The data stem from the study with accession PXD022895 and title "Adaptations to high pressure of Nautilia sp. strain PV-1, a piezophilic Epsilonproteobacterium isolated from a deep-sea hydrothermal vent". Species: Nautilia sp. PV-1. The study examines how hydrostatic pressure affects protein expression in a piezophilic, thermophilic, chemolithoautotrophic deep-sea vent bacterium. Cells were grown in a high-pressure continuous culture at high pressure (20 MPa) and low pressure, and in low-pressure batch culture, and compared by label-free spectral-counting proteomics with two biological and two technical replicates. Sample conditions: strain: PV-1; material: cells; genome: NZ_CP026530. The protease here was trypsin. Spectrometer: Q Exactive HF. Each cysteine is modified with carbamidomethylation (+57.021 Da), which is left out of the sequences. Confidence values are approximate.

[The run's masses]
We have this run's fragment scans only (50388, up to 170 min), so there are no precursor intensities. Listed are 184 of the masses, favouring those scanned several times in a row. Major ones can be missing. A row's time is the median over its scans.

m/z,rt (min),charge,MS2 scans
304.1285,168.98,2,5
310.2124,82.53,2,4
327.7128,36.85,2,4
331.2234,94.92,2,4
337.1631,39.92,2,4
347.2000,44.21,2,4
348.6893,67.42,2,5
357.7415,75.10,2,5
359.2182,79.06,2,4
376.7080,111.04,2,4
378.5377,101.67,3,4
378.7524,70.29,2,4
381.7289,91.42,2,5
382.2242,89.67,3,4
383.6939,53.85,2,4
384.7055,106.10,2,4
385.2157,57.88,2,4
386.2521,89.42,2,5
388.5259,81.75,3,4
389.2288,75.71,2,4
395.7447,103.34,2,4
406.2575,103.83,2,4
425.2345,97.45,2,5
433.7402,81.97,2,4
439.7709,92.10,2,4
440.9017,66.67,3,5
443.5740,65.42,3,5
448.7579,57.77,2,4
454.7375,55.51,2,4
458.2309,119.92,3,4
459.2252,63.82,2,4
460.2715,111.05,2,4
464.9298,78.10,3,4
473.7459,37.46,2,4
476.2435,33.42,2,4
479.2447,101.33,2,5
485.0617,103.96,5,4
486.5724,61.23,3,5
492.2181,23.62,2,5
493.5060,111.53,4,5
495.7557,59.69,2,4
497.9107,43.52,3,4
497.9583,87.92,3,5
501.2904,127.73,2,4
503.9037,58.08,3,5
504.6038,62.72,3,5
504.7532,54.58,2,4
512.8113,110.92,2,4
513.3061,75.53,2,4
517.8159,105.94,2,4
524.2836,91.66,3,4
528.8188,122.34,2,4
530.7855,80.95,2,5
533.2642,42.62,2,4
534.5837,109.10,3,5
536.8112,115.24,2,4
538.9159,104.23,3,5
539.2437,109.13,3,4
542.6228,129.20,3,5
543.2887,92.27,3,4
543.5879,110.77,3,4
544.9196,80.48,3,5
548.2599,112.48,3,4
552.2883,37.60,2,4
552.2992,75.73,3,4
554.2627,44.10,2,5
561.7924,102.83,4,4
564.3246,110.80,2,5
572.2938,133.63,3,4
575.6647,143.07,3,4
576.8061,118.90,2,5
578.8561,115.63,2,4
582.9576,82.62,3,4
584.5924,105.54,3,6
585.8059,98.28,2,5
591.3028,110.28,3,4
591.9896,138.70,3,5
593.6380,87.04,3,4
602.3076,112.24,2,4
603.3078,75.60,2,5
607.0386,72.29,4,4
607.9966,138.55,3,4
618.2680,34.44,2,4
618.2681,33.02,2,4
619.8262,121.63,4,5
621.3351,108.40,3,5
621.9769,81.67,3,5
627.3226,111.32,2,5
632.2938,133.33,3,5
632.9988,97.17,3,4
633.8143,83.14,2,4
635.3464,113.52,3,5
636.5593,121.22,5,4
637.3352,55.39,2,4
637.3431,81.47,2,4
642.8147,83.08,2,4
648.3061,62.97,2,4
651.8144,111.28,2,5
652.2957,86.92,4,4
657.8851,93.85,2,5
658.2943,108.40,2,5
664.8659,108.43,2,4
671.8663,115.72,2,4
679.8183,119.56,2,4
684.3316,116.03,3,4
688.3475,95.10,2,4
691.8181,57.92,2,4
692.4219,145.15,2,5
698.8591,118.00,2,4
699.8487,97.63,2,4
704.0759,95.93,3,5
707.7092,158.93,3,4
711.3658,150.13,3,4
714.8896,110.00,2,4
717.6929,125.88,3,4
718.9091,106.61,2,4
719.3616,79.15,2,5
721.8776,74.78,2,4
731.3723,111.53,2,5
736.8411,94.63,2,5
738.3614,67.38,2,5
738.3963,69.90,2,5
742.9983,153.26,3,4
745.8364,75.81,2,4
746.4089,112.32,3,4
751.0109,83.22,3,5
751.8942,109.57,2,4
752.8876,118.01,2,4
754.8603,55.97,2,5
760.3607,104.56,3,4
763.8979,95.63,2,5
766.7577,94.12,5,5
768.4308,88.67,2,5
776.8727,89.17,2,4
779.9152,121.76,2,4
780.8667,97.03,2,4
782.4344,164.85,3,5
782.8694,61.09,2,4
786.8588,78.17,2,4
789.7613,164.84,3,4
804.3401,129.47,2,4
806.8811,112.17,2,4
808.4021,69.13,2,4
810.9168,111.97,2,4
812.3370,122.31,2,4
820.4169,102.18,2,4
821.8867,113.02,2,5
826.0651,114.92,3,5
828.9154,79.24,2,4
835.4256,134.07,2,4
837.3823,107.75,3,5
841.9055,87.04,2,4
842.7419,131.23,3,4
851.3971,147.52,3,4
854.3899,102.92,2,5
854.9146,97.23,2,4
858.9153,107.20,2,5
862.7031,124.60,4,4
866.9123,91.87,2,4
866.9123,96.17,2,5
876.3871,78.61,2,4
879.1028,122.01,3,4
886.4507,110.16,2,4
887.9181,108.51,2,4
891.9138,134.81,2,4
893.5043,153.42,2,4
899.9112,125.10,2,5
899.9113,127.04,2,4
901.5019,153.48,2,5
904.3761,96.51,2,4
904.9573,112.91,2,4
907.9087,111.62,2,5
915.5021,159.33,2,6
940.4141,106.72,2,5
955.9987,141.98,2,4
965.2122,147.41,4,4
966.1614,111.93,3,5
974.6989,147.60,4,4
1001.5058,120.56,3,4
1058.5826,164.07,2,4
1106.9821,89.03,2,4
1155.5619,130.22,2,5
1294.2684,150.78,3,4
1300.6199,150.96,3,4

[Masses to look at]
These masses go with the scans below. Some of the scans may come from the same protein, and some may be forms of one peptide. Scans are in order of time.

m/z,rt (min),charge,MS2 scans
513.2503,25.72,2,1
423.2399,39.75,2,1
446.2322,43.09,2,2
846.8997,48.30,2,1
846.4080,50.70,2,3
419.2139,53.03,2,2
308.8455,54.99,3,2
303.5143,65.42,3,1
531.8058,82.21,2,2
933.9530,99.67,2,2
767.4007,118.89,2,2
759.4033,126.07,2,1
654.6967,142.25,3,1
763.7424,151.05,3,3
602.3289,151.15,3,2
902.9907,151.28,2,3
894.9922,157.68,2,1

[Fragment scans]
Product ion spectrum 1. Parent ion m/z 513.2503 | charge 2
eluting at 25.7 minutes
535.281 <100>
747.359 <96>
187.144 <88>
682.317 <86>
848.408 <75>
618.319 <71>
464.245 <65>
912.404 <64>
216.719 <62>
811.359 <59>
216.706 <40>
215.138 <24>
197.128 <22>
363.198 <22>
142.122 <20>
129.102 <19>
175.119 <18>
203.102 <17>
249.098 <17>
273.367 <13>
Identified fragments:
| m/z | ion |
|---|---|
| 175.12 | y1 |
| 187.14 | a2 |
| 197.13 | b2-H2O |
| 203.10 | int. TT |
| 215.14 | b2 |
| 363.20 | y3 |
| 464.25 | y4 |
| 535.28 | y5 |
| 618.32 | y6-CH4SO |
| 682.32 | y6 |
| 747.36 | y7-CH4SO |
| 811.36 | y7 |
| 848.41 | y8-CH4SO |
| 912.40 | y8 |
Candidates, best first:
1. ITEM(ox)ATTSR	99%
Source protein: Methyl-accepting chemotaxis sensory transducer (NAMH_0537, B9L8J5, Nautilia profundicola)

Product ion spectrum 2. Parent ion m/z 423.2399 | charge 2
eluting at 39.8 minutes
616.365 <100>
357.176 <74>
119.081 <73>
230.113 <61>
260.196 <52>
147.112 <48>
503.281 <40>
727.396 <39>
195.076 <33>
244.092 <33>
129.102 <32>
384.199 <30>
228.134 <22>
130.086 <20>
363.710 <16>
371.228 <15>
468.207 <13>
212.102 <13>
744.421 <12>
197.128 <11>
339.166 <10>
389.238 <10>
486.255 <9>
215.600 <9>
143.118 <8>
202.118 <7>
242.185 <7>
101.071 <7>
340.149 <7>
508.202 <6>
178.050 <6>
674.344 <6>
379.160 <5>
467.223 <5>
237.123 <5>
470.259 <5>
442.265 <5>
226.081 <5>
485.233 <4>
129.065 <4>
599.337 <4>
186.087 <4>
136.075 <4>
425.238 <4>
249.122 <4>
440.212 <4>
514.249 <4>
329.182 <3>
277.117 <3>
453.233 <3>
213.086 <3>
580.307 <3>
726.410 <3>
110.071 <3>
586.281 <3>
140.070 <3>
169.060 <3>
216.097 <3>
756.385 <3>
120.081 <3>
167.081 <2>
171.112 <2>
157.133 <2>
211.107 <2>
Identified fragments:
| m/z | ion |
|---|---|
| 101.07 | imm. Q |
| 129.10 | y1-H2O |
| 130.09 | y1-NH3 |
| 147.11 | y1 |
| 202.12 | a2 |
| 212.10 | b2-H2O |
| 213.09 | b2-NH3 |
| 216.10 | int. NE-CO |
| 226.08 | int. NE-H2O |
| 228.13 | int. IN |
| 230.11 | b2 |
| 242.19 | y2-H2O |
| 244.09 | int. NE |
| 260.20 | y2 |
| 339.17 | int. INE-H2O |
| 357.18 | int. INE |
| 363.71 | y6-H2O^2 |
| 371.23 | y3-H2O |
| 389.24 | y3 |
| 440.21 | b4-NH3 |
| 470.26 | int. INEI |
| 485.23 | int. QINE |
| 486.26 | y4-NH3 |
| 503.28 | y4 |
| 586.28 | b5 |
| 599.34 | y5-NH3 |
| 616.37 | y5 |
| 726.41 | y6-H2O |
| 727.40 | y6-NH3 |
| 744.42 | y6 |
Candidates, best first:
1. TQINEIK	99%
Source protein: Methyl-accepting chemotaxis sensory transducer (NAMH_0537, B9L8J5, Nautilia profundicola)

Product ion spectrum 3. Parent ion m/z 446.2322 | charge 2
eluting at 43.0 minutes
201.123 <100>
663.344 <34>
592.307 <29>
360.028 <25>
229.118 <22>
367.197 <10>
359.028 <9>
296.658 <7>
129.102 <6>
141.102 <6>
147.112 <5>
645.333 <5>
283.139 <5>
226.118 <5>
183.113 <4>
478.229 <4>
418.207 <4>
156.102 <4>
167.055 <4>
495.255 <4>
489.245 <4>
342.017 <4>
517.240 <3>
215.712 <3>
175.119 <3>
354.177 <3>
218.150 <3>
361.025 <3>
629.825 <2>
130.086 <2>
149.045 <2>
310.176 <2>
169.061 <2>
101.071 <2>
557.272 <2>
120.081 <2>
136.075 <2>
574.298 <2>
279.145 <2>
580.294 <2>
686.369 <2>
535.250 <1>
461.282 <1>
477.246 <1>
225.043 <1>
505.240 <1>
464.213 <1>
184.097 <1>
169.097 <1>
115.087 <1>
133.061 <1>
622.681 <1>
Identified fragments:
| m/z | ion |
|---|---|
| 101.07 | imm. Q |
| 129.10 | y1-H2O |
| 130.09 | y1-NH3 |
| 136.08 | imm. Y |
| 141.10 | int. AP-CO |
| 147.11 | y1 |
| 169.10 | int. AP |
| 201.12 | a2 |
| 226.12 | int. PQ |
| 229.12 | b2 |
| 283.14 | int. PQG |
| 296.66 | y5^2 |
| 310.18 | y2 |
| 354.18 | int. APQG |
| 367.20 | y3 |
| 477.25 | y4-H2O |
| 478.23 | y4-NH3 |
| 495.26 | y4 |
| 592.31 | y5 |
| 663.34 | y6 |
Candidates, best first:
1. DIAPQGYK	99%
Source protein: Methyl-accepting chemotaxis sensory transducer (NAMH_0537, B9L8J5, Nautilia profundicola)

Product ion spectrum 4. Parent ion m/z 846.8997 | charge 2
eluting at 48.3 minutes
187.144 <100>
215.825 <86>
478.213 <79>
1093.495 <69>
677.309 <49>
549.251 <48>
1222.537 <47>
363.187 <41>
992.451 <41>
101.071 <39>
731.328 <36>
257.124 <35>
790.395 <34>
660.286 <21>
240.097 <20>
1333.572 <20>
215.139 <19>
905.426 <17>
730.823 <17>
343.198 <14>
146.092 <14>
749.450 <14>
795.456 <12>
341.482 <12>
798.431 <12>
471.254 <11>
Identified fragments:
| m/z | ion |
|---|---|
| 101.07 | imm. Q |
| 187.14 | a2 |
| 215.14 | b2 |
| 257.12 | int. QQ |
| 343.20 | b3 |
| 471.25 | b4 |
| 730.82 | y13-H2O^2 |
| 731.33 | y13-NH3^2 |
| 905.43 | y8 |
| 992.45 | y9 |
| 1093.50 | y10 |
| 1222.54 | y11 |
| 1333.57 | y12-NH3 |
Candidates, best first:
1. TLQQETSEIQAN(deam)SDK	65%
2. TLQQETSEIQ(deam)ANSDK	20%
3. another sequence or form	15%
Source protein: Methyl-accepting chemotaxis sensory transducer (NAMH_0537, B9L8J5, Nautilia profundicola)

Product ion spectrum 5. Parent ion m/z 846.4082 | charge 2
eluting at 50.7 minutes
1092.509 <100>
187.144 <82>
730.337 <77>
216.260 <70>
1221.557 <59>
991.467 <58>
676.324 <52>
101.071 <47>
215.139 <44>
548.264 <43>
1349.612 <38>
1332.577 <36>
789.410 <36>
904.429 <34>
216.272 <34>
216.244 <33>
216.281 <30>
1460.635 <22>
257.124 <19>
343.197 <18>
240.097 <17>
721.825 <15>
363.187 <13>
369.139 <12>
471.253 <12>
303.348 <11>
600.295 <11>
Identified fragments:
| m/z | ion |
|---|---|
| 101.07 | imm. Q |
| 187.14 | a2 |
| 215.14 | b2 |
| 257.12 | int. QQ |
| 343.20 | b3 |
| 471.25 | b4 |
| 600.30 | b5 |
| 730.34 | y13-H2O^2 |
| 904.43 | y8 |
| 991.47 | y9 |
| 1092.51 | y10 |
| 1221.56 | y11 |
| 1332.58 | y12-NH3 |
| 1349.61 | y12 |
| 1460.64 | y13-NH3 |
Candidates, best first:
1. TLQQETSEIQANSDK	90%
Source protein: Methyl-accepting chemotaxis sensory transducer (NAMH_0537, B9L8J5, Nautilia profundicola)

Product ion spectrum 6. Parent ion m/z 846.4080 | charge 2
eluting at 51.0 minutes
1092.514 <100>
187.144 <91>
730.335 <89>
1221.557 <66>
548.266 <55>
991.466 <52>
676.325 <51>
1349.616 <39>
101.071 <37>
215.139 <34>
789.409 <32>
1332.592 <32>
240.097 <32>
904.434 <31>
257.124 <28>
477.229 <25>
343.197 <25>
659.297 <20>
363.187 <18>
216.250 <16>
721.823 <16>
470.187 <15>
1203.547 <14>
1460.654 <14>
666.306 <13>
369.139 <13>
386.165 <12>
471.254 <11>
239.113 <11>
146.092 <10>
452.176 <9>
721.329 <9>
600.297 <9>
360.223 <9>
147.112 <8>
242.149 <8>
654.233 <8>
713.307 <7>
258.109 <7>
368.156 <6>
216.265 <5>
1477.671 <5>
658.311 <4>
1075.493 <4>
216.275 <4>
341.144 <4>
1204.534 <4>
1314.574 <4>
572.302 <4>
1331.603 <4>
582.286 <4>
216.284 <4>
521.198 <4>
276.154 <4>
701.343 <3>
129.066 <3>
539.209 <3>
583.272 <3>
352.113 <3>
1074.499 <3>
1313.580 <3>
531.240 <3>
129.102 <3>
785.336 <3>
Same precursor as scan 5 and at about the same time. The peaks in common include scan 5's b3, b4, b5, y8, y9, y10, y11 and y12.
Identified fragments:
| m/z | ion |
|---|---|
| 101.07 | imm. Q |
| 129.10 | y1-H2O |
| 147.11 | y1 |
| 187.14 | a2 |
| 215.14 | b2 |
| 240.10 | int. QE-H2O |
| 242.15 | int. LQ |
| 257.12 | int. QQ |
| 258.11 | int. QE |
| 343.20 | b3 |
| 368.16 | int. QQE-H2O |
| 386.17 | int. QQE |
| 471.25 | b4 |
| 572.30 | a5 |
| 582.29 | b5-H2O |
| 583.27 | b5-NH3 |
| 600.30 | b5 |
| 666.31 | y12-H2O^2 |
| 701.34 | b6 |
| 730.34 | y13-H2O^2 |
| 904.43 | y8 |
| 991.47 | y9 |
| 1074.50 | y10-H2O |
| 1075.49 | y10-NH3 |
| 1092.51 | y10 |
| 1203.55 | y11-H2O |
| 1204.53 | y11-NH3 |
| 1221.56 | y11 |
| 1331.60 | y12-H2O |
| 1332.59 | y12-NH3 |
| 1349.62 | y12 |
| 1460.65 | y13-NH3 |
| 1477.67 | y13 |
Candidates, best first:
1. TLQQETSEIQANSDK	99%
Source protein: Methyl-accepting chemotaxis sensory transducer (NAMH_0537, B9L8J5, Nautilia profundicola)

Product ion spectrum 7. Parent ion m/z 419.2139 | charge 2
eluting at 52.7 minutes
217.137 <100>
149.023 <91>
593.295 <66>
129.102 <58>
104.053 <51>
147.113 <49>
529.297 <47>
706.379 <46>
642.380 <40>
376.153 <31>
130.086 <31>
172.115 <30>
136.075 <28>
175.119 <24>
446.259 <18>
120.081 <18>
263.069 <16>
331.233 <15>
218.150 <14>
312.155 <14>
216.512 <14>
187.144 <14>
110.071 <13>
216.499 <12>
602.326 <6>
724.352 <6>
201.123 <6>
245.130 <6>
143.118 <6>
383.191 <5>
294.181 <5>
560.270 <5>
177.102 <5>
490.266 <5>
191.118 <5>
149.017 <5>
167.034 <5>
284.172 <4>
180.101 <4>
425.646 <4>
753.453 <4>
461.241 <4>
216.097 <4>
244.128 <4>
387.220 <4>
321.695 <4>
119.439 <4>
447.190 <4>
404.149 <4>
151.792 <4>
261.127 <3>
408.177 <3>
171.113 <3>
Identified fragments:
| m/z | ion |
|---|---|
| 104.05 | imm. M |
| 129.10 | y1-H2O |
| 130.09 | y1-NH3 |
| 147.11 | y1 |
| 201.12 | y2-NH3 |
| 217.14 | a2 |
| 218.15 | y2 |
| 245.13 | b2 |
| 261.13 | int. LM(ox) |
| 263.07 | int. M(ox)D |
| 331.23 | y3 |
| 376.15 | int. LM(ox)D |
| 446.26 | y4 |
| 447.19 | int. M(ox)DLA |
| 529.30 | y5-CH4SO |
| 593.30 | y5 |
| 642.38 | y6-CH4SO |
| 706.38 | y6 |
Candidates, best first:
1. MLM(ox)DLAK	99%
Source protein: Methyl-accepting chemotaxis sensory transducer (NAMH_0537, B9L8J5, Nautilia profundicola)

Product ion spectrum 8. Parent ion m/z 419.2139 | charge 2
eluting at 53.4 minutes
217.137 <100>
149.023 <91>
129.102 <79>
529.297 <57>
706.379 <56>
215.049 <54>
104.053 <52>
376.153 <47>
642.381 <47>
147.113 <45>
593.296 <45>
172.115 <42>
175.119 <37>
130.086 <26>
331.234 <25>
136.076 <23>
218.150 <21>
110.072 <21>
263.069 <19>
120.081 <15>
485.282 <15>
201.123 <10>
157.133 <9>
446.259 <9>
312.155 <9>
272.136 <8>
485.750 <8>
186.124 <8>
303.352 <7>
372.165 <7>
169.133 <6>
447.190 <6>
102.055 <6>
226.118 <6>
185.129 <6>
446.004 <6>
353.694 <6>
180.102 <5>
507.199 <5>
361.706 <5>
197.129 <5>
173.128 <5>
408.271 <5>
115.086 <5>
Same precursor as scan 7. The peaks in common include scan 7's y1, y2, y3, y4, y5 and y6.
Identified fragments:
| m/z | ion |
|---|---|
| 104.05 | imm. M |
| 129.10 | y1-H2O |
| 130.09 | y1-NH3 |
| 147.11 | y1 |
| 201.12 | y2-NH3 |
| 217.14 | a2 |
| 218.15 | y2 |
| 331.23 | y3 |
| 353.69 | y6^2 |
| 376.15 | int. LM(ox)D |
| 446.26 | y4 |
| 447.19 | int. M(ox)DLA |
| 507.20 | b4 |
| 529.30 | y5-CH4SO |
| 593.30 | y5 |
| 642.38 | y6-CH4SO |
| 706.38 | y6 |
Candidates, best first:
1. MLM(ox)DLAK	99%
Source protein: Methyl-accepting chemotaxis sensory transducer (NAMH_0537, B9L8J5, Nautilia profundicola)

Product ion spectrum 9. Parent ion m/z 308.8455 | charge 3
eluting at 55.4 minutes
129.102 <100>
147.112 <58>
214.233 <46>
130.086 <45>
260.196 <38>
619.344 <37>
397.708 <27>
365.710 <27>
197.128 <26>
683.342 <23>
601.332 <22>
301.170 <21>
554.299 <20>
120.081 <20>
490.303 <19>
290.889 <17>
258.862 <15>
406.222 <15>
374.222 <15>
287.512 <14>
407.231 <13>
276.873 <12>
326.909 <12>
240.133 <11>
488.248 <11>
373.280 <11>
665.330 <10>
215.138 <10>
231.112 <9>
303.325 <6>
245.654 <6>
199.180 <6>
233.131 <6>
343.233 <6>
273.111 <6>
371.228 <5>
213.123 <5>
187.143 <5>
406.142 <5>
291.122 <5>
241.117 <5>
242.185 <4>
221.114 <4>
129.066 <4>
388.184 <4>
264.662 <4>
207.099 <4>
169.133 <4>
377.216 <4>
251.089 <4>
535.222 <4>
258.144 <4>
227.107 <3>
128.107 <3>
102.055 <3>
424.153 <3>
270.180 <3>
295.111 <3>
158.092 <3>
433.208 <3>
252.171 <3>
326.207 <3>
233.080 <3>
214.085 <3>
Identified fragments:
| m/z | ion |
|---|---|
| 102.06 | imm. E |
| 120.08 | imm. F |
| 129.10 | y1-H2O |
| 130.09 | y1-NH3 |
| 147.11 | y1 |
| 242.19 | b2 |
| 260.20 | y2 |
| 287.51 | precursor-CH4SO^3 |
| 343.23 | a3 |
| 371.23 | b3 |
| 374.22 | y6-CH4SO^2 |
| 397.71 | y6-NH3^2 |
| 406.14 | int. EFM(ox)-H2O |
| 406.22 | y6^2 |
| 407.23 | y3 |
| 424.15 | int. EFM(ox) |
| 490.30 | y4-CH4SO |
| 554.30 | y4 |
| 601.33 | b5-CH4SO |
| 619.34 | y5-CH4SO |
| 665.33 | b5 |
| 683.34 | y5 |
Candidates, best first:
1. LKEFM(ox)IK	99%
Source protein: Methyl-accepting chemotaxis sensory transducer (NAMH_0537, B9L8J5, Nautilia profundicola)

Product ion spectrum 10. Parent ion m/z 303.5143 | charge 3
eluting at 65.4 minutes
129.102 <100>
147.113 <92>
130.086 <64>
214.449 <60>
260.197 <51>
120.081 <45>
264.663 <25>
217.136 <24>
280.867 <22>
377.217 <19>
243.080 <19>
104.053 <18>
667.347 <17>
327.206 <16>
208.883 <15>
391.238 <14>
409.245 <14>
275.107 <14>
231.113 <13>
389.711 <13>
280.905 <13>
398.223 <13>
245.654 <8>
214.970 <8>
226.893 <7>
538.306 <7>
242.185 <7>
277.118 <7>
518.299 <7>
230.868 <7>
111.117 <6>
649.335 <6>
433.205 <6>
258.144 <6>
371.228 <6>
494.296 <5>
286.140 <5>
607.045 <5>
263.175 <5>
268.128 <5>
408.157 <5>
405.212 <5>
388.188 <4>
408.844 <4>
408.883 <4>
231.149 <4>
Compared with scan 9, this peptide measures about 15.99 Da lighter. Recurring here: that scan's b2, b3, y1 and y2. Moved by the same mass, divided by the ion's charge: scan 9's b5 to 649.34, y3 to 391.24, y4 to 538.31, y5 to 667.35, y6^2 to 398.22.
Identified fragments:
| m/z | ion |
|---|---|
| 104.05 | imm. M |
| 120.08 | imm. F |
| 129.10 | y1-H2O |
| 130.09 | y1-NH3 |
| 147.11 | y1 |
| 242.19 | b2 |
| 258.14 | int. KE |
| 260.20 | y2 |
| 277.12 | int. EF |
| 371.23 | b3 |
| 389.71 | y6-NH3^2 |
| 391.24 | y3 |
| 398.22 | y6^2 |
| 405.21 | int. KEF |
| 408.16 | int. EFM |
| 518.30 | b4 |
| 538.31 | y4 |
| 649.34 | b5 |
| 667.35 | y5 |
Candidates, best first:
1. LKEFMIK	99%
Source protein: Methyl-accepting chemotaxis sensory transducer (NAMH_0537, B9L8J5, Nautilia profundicola)

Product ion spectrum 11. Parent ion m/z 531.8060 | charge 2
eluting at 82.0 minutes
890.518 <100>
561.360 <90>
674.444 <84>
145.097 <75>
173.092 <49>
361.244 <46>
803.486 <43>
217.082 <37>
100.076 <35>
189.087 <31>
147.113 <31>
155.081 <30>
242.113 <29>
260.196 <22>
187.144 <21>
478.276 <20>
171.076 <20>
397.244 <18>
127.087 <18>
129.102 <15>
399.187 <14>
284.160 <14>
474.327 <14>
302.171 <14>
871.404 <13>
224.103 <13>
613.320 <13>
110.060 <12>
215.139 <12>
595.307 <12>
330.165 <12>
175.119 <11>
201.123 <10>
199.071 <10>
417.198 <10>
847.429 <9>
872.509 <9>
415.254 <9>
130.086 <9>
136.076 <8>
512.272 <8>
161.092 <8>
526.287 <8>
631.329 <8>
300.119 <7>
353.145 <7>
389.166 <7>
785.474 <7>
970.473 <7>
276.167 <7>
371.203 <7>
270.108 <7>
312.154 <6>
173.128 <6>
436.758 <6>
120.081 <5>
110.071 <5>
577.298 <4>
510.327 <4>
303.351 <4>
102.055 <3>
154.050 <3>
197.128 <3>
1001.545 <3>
Identified fragments:
| m/z | ion |
|---|---|
| 102.06 | imm. E |
| 129.10 | y1-H2O |
| 130.09 | y1-NH3 |
| 145.10 | a2 |
| 147.11 | y1 |
| 155.08 | b2-H2O |
| 161.09 | int. TS-CO |
| 171.08 | int. TS-H2O |
| 173.09 | b2 |
| 173.13 | int. IS-CO |
| 187.14 | int. IT-CO |
| 189.09 | int. TS |
| 197.13 | int. IT-H2O |
| 199.07 | int. SE-H2O |
| 201.12 | int. IS |
| 215.14 | int. IT |
| 217.08 | int. SE |
| 242.11 | b3-H2O |
| 260.20 | y2 |
| 284.16 | int. SIT-H2O |
| 302.17 | int. SIT |
| 312.15 | int. SEI-H2O |
| 330.17 | int. SEI |
| 361.24 | y3 |
| 389.17 | b4 |
| 415.25 | int. ISIT |
| 417.20 | int. SEIS |
| 436.76 | y8-H2O^2 |
| 474.33 | y4 |
| 561.36 | y5 |
| 674.44 | y6 |
| 785.47 | y7-H2O |
| 803.49 | y7 |
| 872.51 | y8-H2O |
| 890.52 | y8 |
Candidates, best first:
1. ATSEISITIK	99%
Source protein: Methyl-accepting chemotaxis sensory transducer (NAMH_0537, B9L8J5, Nautilia profundicola)

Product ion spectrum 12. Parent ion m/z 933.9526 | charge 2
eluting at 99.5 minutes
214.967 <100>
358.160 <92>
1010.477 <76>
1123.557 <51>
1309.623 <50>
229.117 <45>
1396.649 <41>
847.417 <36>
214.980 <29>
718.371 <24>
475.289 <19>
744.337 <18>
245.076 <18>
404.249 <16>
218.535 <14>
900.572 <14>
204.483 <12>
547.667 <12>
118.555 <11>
Identified fragments:
| m/z | ion |
|---|---|
| 229.12 | b2 |
| 245.08 | int. DE |
| 358.16 | b3 |
| 404.25 | y4 |
| 475.29 | y5 |
| 718.37 | y8 |
| 744.34 | b7 |
| 847.42 | y9 |
| 1010.48 | y10 |
| 1123.56 | y11 |
| 1309.62 | y13 |
| 1396.65 | y14 |
Candidates, best first:
1. IDELSGEIYEGADASAVK	99%
Source protein: Methyl-accepting chemotaxis sensory transducer (NAMH_0537, B9L8J5, Nautilia profundicola)

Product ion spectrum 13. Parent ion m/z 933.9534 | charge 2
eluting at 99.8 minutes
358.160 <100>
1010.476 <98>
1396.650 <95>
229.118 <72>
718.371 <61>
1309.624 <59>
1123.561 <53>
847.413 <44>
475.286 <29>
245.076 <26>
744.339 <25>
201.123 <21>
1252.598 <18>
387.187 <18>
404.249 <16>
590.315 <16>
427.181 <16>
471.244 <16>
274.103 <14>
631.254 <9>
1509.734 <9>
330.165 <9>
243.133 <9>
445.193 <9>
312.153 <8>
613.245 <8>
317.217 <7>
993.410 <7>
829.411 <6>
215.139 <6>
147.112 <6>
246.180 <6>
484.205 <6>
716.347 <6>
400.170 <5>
The same precursor as scan 12 and at about the same time. Recurring here: that scan's y4, y5, y8, y9, y10, y11, y13 and y14.
Identified fragments:
| m/z | ion |
|---|---|
| 147.11 | y1 |
| 201.12 | a2 |
| 215.14 | int. EL-CO |
| 229.12 | b2 |
| 243.13 | int. EL |
| 245.08 | int. DE |
| 246.18 | y2 |
| 274.10 | int. SGE |
| 317.22 | y3 |
| 330.17 | a3 |
| 358.16 | b3 |
| 387.19 | int. ELSG |
| 404.25 | y4 |
| 445.19 | int. DELS |
| 471.24 | b4 |
| 475.29 | y5 |
| 590.32 | y6 |
| 716.35 | a7 |
| 718.37 | y8 |
| 744.34 | b7 |
| 847.41 | y9 |
| 1010.48 | y10 |
| 1123.56 | y11 |
| 1252.60 | y12 |
| 1309.62 | y13 |
| 1396.65 | y14 |
| 1509.73 | y15 |
Candidates, best first:
1. IDELSGEIYEGADASAVK	99%
Source protein: Methyl-accepting chemotaxis sensory transducer (NAMH_0537, B9L8J5, Nautilia profundicola)

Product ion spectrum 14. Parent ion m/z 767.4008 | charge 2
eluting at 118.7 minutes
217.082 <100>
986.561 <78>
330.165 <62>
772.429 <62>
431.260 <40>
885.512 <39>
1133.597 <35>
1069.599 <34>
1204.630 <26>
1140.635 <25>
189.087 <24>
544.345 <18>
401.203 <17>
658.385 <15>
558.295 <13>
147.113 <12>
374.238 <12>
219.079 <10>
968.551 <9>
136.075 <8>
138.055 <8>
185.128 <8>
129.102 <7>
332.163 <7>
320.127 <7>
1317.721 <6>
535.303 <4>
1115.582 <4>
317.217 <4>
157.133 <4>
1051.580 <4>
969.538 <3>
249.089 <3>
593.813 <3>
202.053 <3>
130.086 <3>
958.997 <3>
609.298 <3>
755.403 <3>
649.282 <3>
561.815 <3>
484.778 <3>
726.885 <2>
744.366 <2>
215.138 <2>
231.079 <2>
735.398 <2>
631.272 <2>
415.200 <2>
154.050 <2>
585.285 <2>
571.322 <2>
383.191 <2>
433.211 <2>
Identified fragments:
| m/z | ion |
|---|---|
| 129.10 | y1-H2O |
| 130.09 | y1-NH3 |
| 147.11 | y1 |
| 157.13 | int. LA-CO |
| 185.13 | int. LA |
| 189.09 | a2 |
| 215.14 | int. TL |
| 217.08 | b2 |
| 219.08 | int. AM(ox) |
| 231.08 | int. M(ox)T-H2O |
| 249.09 | int. M(ox)T |
| 317.22 | y3 |
| 320.13 | int. AM(ox)T |
| 330.17 | b3 |
| 332.16 | int. LAM(ox) |
| 374.24 | y4 |
| 383.19 | b4-H2O |
| 401.20 | b4 |
| 431.26 | y5 |
| 433.21 | int. LAM(ox)T |
| 484.78 | y10-H2O^2 |
| 544.35 | y6 |
| 558.30 | y11-H2O^2 |
| 585.29 | b6-CH4SO |
| 593.81 | y12-H2O^2 |
| 631.27 | b6-H2O |
| 649.28 | b6 |
| 658.39 | y7 |
| 735.40 | precursor-CH4SO^2 |
| 744.37 | b7-H2O |
| 755.40 | y8-NH3 |
| 772.43 | y8 |
| 885.51 | y9 |
| 968.55 | y10-H2O |
| 969.54 | y10-NH3 |
| 986.56 | y10 |
| 1069.60 | y11-CH4SO |
| 1115.58 | y11-H2O |
| 1133.60 | y11 |
| 1140.64 | y12-CH4SO |
| 1204.63 | y12 |
| 1317.72 | y13 |
Candidates, best first:
1. SELAM(ox)TLNNLGGGIK	99%
Source protein: Methyl-accepting chemotaxis sensory transducer (NAMH_0537, B9L8J5, Nautilia profundicola)

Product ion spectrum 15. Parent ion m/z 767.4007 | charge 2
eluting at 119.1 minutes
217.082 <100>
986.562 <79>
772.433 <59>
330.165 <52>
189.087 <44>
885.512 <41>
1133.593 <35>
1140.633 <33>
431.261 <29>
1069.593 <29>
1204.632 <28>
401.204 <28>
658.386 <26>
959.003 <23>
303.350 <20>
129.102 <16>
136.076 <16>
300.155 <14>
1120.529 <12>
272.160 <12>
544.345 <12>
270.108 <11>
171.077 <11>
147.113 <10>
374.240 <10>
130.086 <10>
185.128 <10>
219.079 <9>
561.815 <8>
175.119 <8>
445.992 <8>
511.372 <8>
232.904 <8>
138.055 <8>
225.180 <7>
The same precursor as scan 14 and at about the same time. The peaks in common include scan 14's y5, y6, y7, y8, y9, y10, y11 and y12.
Identified fragments:
| m/z | ion |
|---|---|
| 129.10 | y1-H2O |
| 130.09 | y1-NH3 |
| 147.11 | y1 |
| 185.13 | int. LA |
| 189.09 | a2 |
| 217.08 | b2 |
| 219.08 | int. AM(ox) |
| 330.17 | b3 |
| 374.24 | y4 |
| 401.20 | b4 |
| 431.26 | y5 |
| 544.35 | y6 |
| 658.39 | y7 |
| 772.43 | y8 |
| 885.51 | y9 |
| 986.56 | y10 |
| 1069.59 | y11-CH4SO |
| 1133.59 | y11 |
| 1140.63 | y12-CH4SO |
| 1204.63 | y12 |
Candidates, best first:
1. SELAM(ox)TLNNLGGGIK	99%
Source protein: Methyl-accepting chemotaxis sensory transducer (NAMH_0537, B9L8J5, Nautilia profundicola)

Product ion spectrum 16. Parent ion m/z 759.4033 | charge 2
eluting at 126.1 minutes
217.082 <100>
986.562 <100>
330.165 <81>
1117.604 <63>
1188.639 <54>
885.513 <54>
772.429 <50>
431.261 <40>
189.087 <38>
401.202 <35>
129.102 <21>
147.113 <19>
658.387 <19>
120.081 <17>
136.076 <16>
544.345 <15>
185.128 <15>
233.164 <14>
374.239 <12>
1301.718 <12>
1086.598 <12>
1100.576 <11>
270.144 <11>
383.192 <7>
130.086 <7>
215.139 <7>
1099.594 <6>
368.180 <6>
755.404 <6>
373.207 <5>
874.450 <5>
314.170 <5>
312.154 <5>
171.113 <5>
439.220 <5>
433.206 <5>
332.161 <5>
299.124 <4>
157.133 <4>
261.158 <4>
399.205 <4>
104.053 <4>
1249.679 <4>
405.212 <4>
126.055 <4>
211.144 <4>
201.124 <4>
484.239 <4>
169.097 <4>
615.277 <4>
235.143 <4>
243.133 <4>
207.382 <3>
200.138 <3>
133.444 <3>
Against scan 15, this peptide measures about 15.99 Da lighter. The peaks in common include scan 15's y1, y4, y5, y6, y7, y8, y9 and y10. Moved by the same mass: that scan's y11 to 1117.60, y12 to 1188.64.
Identified fragments:
| m/z | ion |
|---|---|
| 104.05 | imm. M |
| 129.10 | y1-H2O |
| 130.09 | y1-NH3 |
| 147.11 | y1 |
| 157.13 | int. LA-CO |
| 171.11 | int. LG |
| 185.13 | int. LA |
| 189.09 | a2 |
| 215.14 | int. TL |
| 217.08 | b2 |
| 243.13 | int. EL |
| 312.15 | b3-H2O |
| 314.17 | int. ELA |
| 330.17 | b3 |
| 373.21 | a4 |
| 374.24 | y4 |
| 383.19 | b4-H2O |
| 401.20 | b4 |
| 431.26 | y5 |
| 544.35 | y6 |
| 615.28 | b6-H2O |
| 658.39 | y7 |
| 755.40 | y8-NH3 |
| 772.43 | y8 |
| 885.51 | y9 |
| 986.56 | y10 |
| 1099.59 | y11-H2O |
| 1100.58 | y11-NH3 |
| 1117.60 | y11 |
| 1188.64 | y12 |
| 1301.72 | y13 |
Candidates, best first:
1. SELAMTLNNLGGGIK	99%
Source protein: Methyl-accepting chemotaxis sensory transducer (NAMH_0537, B9L8J5, Nautilia profundicola)

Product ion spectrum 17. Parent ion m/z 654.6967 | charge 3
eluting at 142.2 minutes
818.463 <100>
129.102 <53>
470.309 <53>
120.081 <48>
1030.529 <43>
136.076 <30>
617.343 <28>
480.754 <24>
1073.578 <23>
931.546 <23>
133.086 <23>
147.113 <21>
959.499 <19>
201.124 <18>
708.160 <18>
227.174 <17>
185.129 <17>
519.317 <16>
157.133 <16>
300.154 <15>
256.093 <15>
Identified fragments:
| m/z | ion |
|---|---|
| 129.10 | y1-H2O |
| 147.11 | y1 |
| 157.13 | int. AI-CO |
| 185.13 | int. AI |
| 201.12 | int. TV |
| 300.15 | int. DAI |
| 470.31 | b4 |
| 519.32 | y5 |
| 617.34 | b5 |
| 818.46 | y8 |
| 931.55 | y9 |
| 959.50 | b8 |
| 1030.53 | b9 |
Candidates, best first:
1. RTVIM(ox)LNDAIDAISTALK as its M+1 isotope	90%
Source protein: Methyl-accepting chemotaxis sensory transducer (NAMH_0537, B9L8J5, Nautilia profundicola)

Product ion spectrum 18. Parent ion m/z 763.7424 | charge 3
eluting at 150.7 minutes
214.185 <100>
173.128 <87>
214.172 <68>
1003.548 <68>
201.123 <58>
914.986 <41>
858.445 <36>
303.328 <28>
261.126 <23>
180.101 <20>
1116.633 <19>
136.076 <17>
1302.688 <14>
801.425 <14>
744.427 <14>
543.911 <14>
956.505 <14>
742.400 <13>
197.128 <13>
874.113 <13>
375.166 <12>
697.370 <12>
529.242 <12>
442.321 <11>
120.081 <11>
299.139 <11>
Identified fragments:
| m/z | ion |
|---|---|
| 173.13 | a2 |
| 201.12 | b2 |
| 261.13 | int. IM(ox) |
| 375.17 | int. M(ox)LN |
| 742.40 | precursor-CH4SO^3 |
| 744.43 | y6 |
| 801.43 | y15^2 |
| 858.45 | y16^2 |
| 914.99 | y17^2 |
| 1003.55 | y9 |
| 1116.63 | y10 |
| 1302.69 | y12 |
Candidates, best first:
1. TVIM(ox)LNDAIDAISTALKEQAR	90%
Source protein: Methyl-accepting chemotaxis sensory transducer (NAMH_0537, B9L8J5, Nautilia profundicola)

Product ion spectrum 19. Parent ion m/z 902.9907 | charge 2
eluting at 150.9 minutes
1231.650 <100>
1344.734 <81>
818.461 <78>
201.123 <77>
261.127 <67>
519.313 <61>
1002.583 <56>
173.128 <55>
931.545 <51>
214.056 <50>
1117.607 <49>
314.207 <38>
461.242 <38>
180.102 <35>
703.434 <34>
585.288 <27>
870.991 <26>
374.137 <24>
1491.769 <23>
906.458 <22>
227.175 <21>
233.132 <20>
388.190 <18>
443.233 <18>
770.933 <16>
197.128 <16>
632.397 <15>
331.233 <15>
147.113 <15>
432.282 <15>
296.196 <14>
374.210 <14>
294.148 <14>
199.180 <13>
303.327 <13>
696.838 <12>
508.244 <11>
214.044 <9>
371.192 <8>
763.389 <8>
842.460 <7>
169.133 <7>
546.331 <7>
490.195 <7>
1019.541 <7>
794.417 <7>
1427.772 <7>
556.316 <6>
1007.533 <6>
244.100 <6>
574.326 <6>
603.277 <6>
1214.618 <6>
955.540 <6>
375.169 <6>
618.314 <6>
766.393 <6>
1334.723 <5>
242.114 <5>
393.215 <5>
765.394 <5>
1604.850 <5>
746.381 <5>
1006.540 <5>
Relative to scan 18, this peptide measures about 484.24 Da lighter. The peaks in common include scan 18's b2. Moved by the same mass: scan 18's y9 to 519.31 (y5 here), y10 to 632.40 (y6 here), y12 to 818.46 (y8 here).
Identified fragments:
| m/z | ion |
|---|---|
| 147.11 | y1 |
| 173.13 | a2 |
| 201.12 | b2 |
| 233.13 | int. IM(ox)-CO |
| 261.13 | int. IM(ox) |
| 296.20 | b3-H2O |
| 314.21 | b3 |
| 331.23 | y3 |
| 371.19 | int. AIDA |
| 374.21 | int. IM(ox)L |
| 375.17 | int. M(ox)LN |
| 432.28 | y4 |
| 443.23 | b4-H2O |
| 461.24 | b4 |
| 490.20 | int. M(ox)LND |
| 519.31 | y5 |
| 546.33 | a5 |
| 556.32 | b5-H2O |
| 574.33 | b5 |
| 632.40 | y6 |
| 703.43 | y7 |
| 746.38 | y14^2 |
| 794.42 | y15-NH3^2 |
| 818.46 | y8 |
| 870.99 | precursor-CH4SO^2 |
| 931.55 | y9 |
| 1002.58 | y10 |
| 1117.61 | y11 |
| 1214.62 | y12-NH3 |
| 1231.65 | y12 |
| 1344.73 | y13 |
| 1427.77 | y14-CH4SO |
| 1491.77 | y14 |
| 1604.85 | y15 |
Candidates, best first:
1. TVIM(ox)LNDAIDAISTALK	99%
Source protein: Methyl-accepting chemotaxis sensory transducer (NAMH_0537, B9L8J5, Nautilia profundicola)
Apparently also in the isolation window: IILFDEPTSALDPEM(ox)IGEVLDVM(ox)K (3+), giving b2 227.18, y2 294.15, y3 393.22, y4 508.24, y8 906.46, y9 1019.54

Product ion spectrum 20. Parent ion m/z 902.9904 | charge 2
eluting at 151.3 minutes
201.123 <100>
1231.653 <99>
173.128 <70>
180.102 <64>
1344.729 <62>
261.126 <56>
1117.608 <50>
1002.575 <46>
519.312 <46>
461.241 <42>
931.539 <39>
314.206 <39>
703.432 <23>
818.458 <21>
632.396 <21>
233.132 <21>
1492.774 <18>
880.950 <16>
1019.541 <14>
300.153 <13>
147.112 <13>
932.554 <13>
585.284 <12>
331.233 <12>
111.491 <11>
The same precursor as scan 19 and at about the same time. Shared peaks include scan 19's y6, y7, y8, y9, y10, y11, y12 and y13.
Identified fragments:
| m/z | ion |
|---|---|
| 147.11 | y1 |
| 173.13 | a2 |
| 201.12 | b2 |
| 233.13 | int. IM(ox)-CO |
| 261.13 | int. IM(ox) |
| 300.15 | int. DAI |
| 314.21 | b3 |
| 331.23 | y3 |
| 461.24 | b4 |
| 519.31 | y5 |
| 632.40 | y6 |
| 703.43 | y7 |
| 818.46 | y8 |
| 931.54 | y9 |
| 1002.58 | y10 |
| 1117.61 | y11 |
| 1231.65 | y12 |
| 1344.73 | y13 |
Candidates, best first:
1. TVIM(ox)LNDAIDAISTALK	99%
Source protein: Methyl-accepting chemotaxis sensory transducer (NAMH_0537, B9L8J5, Nautilia profundicola)

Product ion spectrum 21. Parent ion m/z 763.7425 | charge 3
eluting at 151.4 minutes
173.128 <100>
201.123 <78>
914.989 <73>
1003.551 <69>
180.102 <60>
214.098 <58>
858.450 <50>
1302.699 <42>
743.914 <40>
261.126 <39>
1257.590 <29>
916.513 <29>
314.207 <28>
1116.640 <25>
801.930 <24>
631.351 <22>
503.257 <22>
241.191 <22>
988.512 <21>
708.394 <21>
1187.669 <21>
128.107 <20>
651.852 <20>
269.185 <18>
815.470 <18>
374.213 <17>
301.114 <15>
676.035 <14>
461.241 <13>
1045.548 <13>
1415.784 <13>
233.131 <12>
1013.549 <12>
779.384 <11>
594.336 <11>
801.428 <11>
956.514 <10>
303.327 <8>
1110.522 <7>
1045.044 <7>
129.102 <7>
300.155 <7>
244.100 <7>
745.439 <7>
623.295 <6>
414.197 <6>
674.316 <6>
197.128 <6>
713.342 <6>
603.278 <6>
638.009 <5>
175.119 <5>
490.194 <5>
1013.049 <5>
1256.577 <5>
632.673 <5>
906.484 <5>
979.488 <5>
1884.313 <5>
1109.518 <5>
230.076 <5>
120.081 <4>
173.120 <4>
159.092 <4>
The same precursor as scan 18. Shared peaks include that scan's b2, y9, y10, y12, y15^2, y16^2 and y17^2.
Identified fragments:
| m/z | ion |
|---|---|
| 173.13 | a2 |
| 175.12 | y1 |
| 201.12 | b2 |
| 230.08 | int. ND |
| 233.13 | int. IM(ox)-CO |
| 261.13 | int. IM(ox) |
| 300.16 | int. DAI |
| 301.11 | int. NDA |
| 314.21 | b3 |
| 374.21 | y3 |
| 414.20 | int. LNDA |
| 461.24 | b4 |
| 490.19 | int. M(ox)LND |
| 503.26 | y4 |
| 594.34 | y11^2 |
| 631.35 | y5 |
| 651.85 | y12^2 |
| 708.39 | y13^2 |
| 743.91 | y14^2 |
| 801.43 | y15^2 |
| 815.47 | y7 |
| 858.45 | y16^2 |
| 906.48 | y17-NH3^2 |
| 914.99 | y17^2 |
| 916.51 | y8 |
| 956.51 | y18-CH4SO^2 |
| 988.51 | y18^2 |
| 1003.55 | y9 |
| 1013.05 | y19-CH4SO^2 |
| 1045.04 | y19^2 |
| 1045.55 | y19^2 isotope |
| 1116.64 | y10 |
| 1187.67 | y11 |
| 1302.70 | y12 |
| 1415.78 | y13 |
Candidates, best first:
1. TVIM(ox)LNDAIDAISTALKEQAR	99%
Source protein: Methyl-accepting chemotaxis sensory transducer (NAMH_0537, B9L8J5, Nautilia profundicola)

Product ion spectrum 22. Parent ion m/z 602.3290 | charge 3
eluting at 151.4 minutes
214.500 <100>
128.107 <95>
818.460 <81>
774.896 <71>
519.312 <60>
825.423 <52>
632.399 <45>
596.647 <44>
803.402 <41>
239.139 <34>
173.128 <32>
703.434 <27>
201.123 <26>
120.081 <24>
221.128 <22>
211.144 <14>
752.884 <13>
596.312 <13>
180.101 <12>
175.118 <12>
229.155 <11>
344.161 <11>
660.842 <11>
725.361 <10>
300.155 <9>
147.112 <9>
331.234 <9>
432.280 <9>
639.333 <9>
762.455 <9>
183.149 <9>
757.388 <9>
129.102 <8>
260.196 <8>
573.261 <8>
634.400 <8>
The same neutral mass as scan 20, at another charge and at about the same time. The peaks in common include scan 20's b2, y1, y3, y5, y6, y7 and y8.
Identified fragments:
| m/z | ion |
|---|---|
| 129.10 | y1-H2O |
| 147.11 | y1 |
| 173.13 | a2 |
| 201.12 | b2 |
| 260.20 | y2 |
| 300.16 | int. DAI |
| 331.23 | y3 |
| 432.28 | y4 |
| 519.31 | y5 |
| 596.65 | precursor-NH3^3 |
| 632.40 | y6 |
| 703.43 | y7 |
| 803.40 | b7 |
| 818.46 | y8 |
Candidates, best first:
1. TVIM(ox)LNDAIDAISTALK	99%
Source protein: Methyl-accepting chemotaxis sensory transducer (NAMH_0537, B9L8J5, Nautilia profundicola)

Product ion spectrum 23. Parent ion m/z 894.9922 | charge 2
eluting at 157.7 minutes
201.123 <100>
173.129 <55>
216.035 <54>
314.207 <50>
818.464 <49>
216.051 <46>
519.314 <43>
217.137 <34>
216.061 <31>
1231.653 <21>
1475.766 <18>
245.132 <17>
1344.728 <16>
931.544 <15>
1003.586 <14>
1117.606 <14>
Relative to scan 22, the neutral mass is about 16.00 Da lighter. Recurring here: scan 22's b2, y5 and y8.
Identified fragments:
| m/z | ion |
|---|---|
| 173.13 | a2 |
| 201.12 | b2 |
| 217.14 | int. IM-CO |
| 245.13 | int. IM |
| 314.21 | b3 |
| 519.31 | y5 |
| 818.46 | y8 |
| 931.54 | y9 |
| 1117.61 | y11 |
| 1231.65 | y12 |
| 1344.73 | y13 |
| 1475.77 | y14 |
Candidates, best first:
1. TVIMLNDAIDAISTALK	99%
Source protein: Methyl-accepting chemotaxis sensory transducer (NAMH_0537, B9L8J5, Nautilia profundicola)

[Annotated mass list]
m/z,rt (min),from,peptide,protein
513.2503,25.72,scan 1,ITEM(ox)ATTSR,Methyl-accepting chemotaxis sensory transducer (B9L8J5)
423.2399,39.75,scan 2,TQINEIK,Methyl-accepting chemotaxis sensory transducer (B9L8J5)
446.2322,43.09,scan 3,DIAPQGYK,Methyl-accepting chemotaxis sensory transducer (B9L8J5)
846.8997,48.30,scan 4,TLQQETSEIQAN(deam)SDK (site uncertain),Methyl-accepting chemotaxis sensory transducer (B9L8J5)
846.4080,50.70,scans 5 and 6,TLQQETSEIQANSDK,Methyl-accepting chemotaxis sensory transducer (B9L8J5)
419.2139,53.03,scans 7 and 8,MLM(ox)DLAK,Methyl-accepting chemotaxis sensory transducer (B9L8J5)
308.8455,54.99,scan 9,LKEFM(ox)IK,Methyl-accepting chemotaxis sensory transducer (B9L8J5)
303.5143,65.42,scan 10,LKEFMIK,Methyl-accepting chemotaxis sensory transducer (B9L8J5)
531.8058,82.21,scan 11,ATSEISITIK,Methyl-accepting chemotaxis sensory transducer (B9L8J5)
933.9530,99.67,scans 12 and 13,IDELSGEIYEGADASAVK,Methyl-accepting chemotaxis sensory transducer (B9L8J5)
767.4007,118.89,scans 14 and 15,SELAM(ox)TLNNLGGGIK,Methyl-accepting chemotaxis sensory transducer (B9L8J5)
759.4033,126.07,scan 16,SELAMTLNNLGGGIK,Methyl-accepting chemotaxis sensory transducer (B9L8J5)
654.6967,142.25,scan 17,RTVIM(ox)LNDAIDAISTALK as its M+1 isotope,Methyl-accepting chemotaxis sensory transducer (B9L8J5)
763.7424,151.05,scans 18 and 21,TVIM(ox)LNDAIDAISTALKEQAR,Methyl-accepting chemotaxis sensory transducer (B9L8J5)
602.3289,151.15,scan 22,TVIM(ox)LNDAIDAISTALK,Methyl-accepting chemotaxis sensory transducer (B9L8J5)
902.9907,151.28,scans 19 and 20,TVIM(ox)LNDAIDAISTALK,Methyl-accepting chemotaxis sensory transducer (B9L8J5)
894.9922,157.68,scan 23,TVIMLNDAIDAISTALK,Methyl-accepting chemotaxis sensory transducer (B9L8J5)

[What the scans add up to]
- Scans 1, 2, 3, 4, 5, 6, 7, 8, 9, 10, 11, 12, 13, 14, 15, 16, 17, 18, 19, 20, 21, 22 and 23: 12 peptides of Methyl-accepting chemotaxis sensory transducer (NAMH_0537, B9L8J5, Nautilia profundicola). These scans cover residues 124-131, 136-179, 186-210, 294-327 and 358-364 of its 478 residues.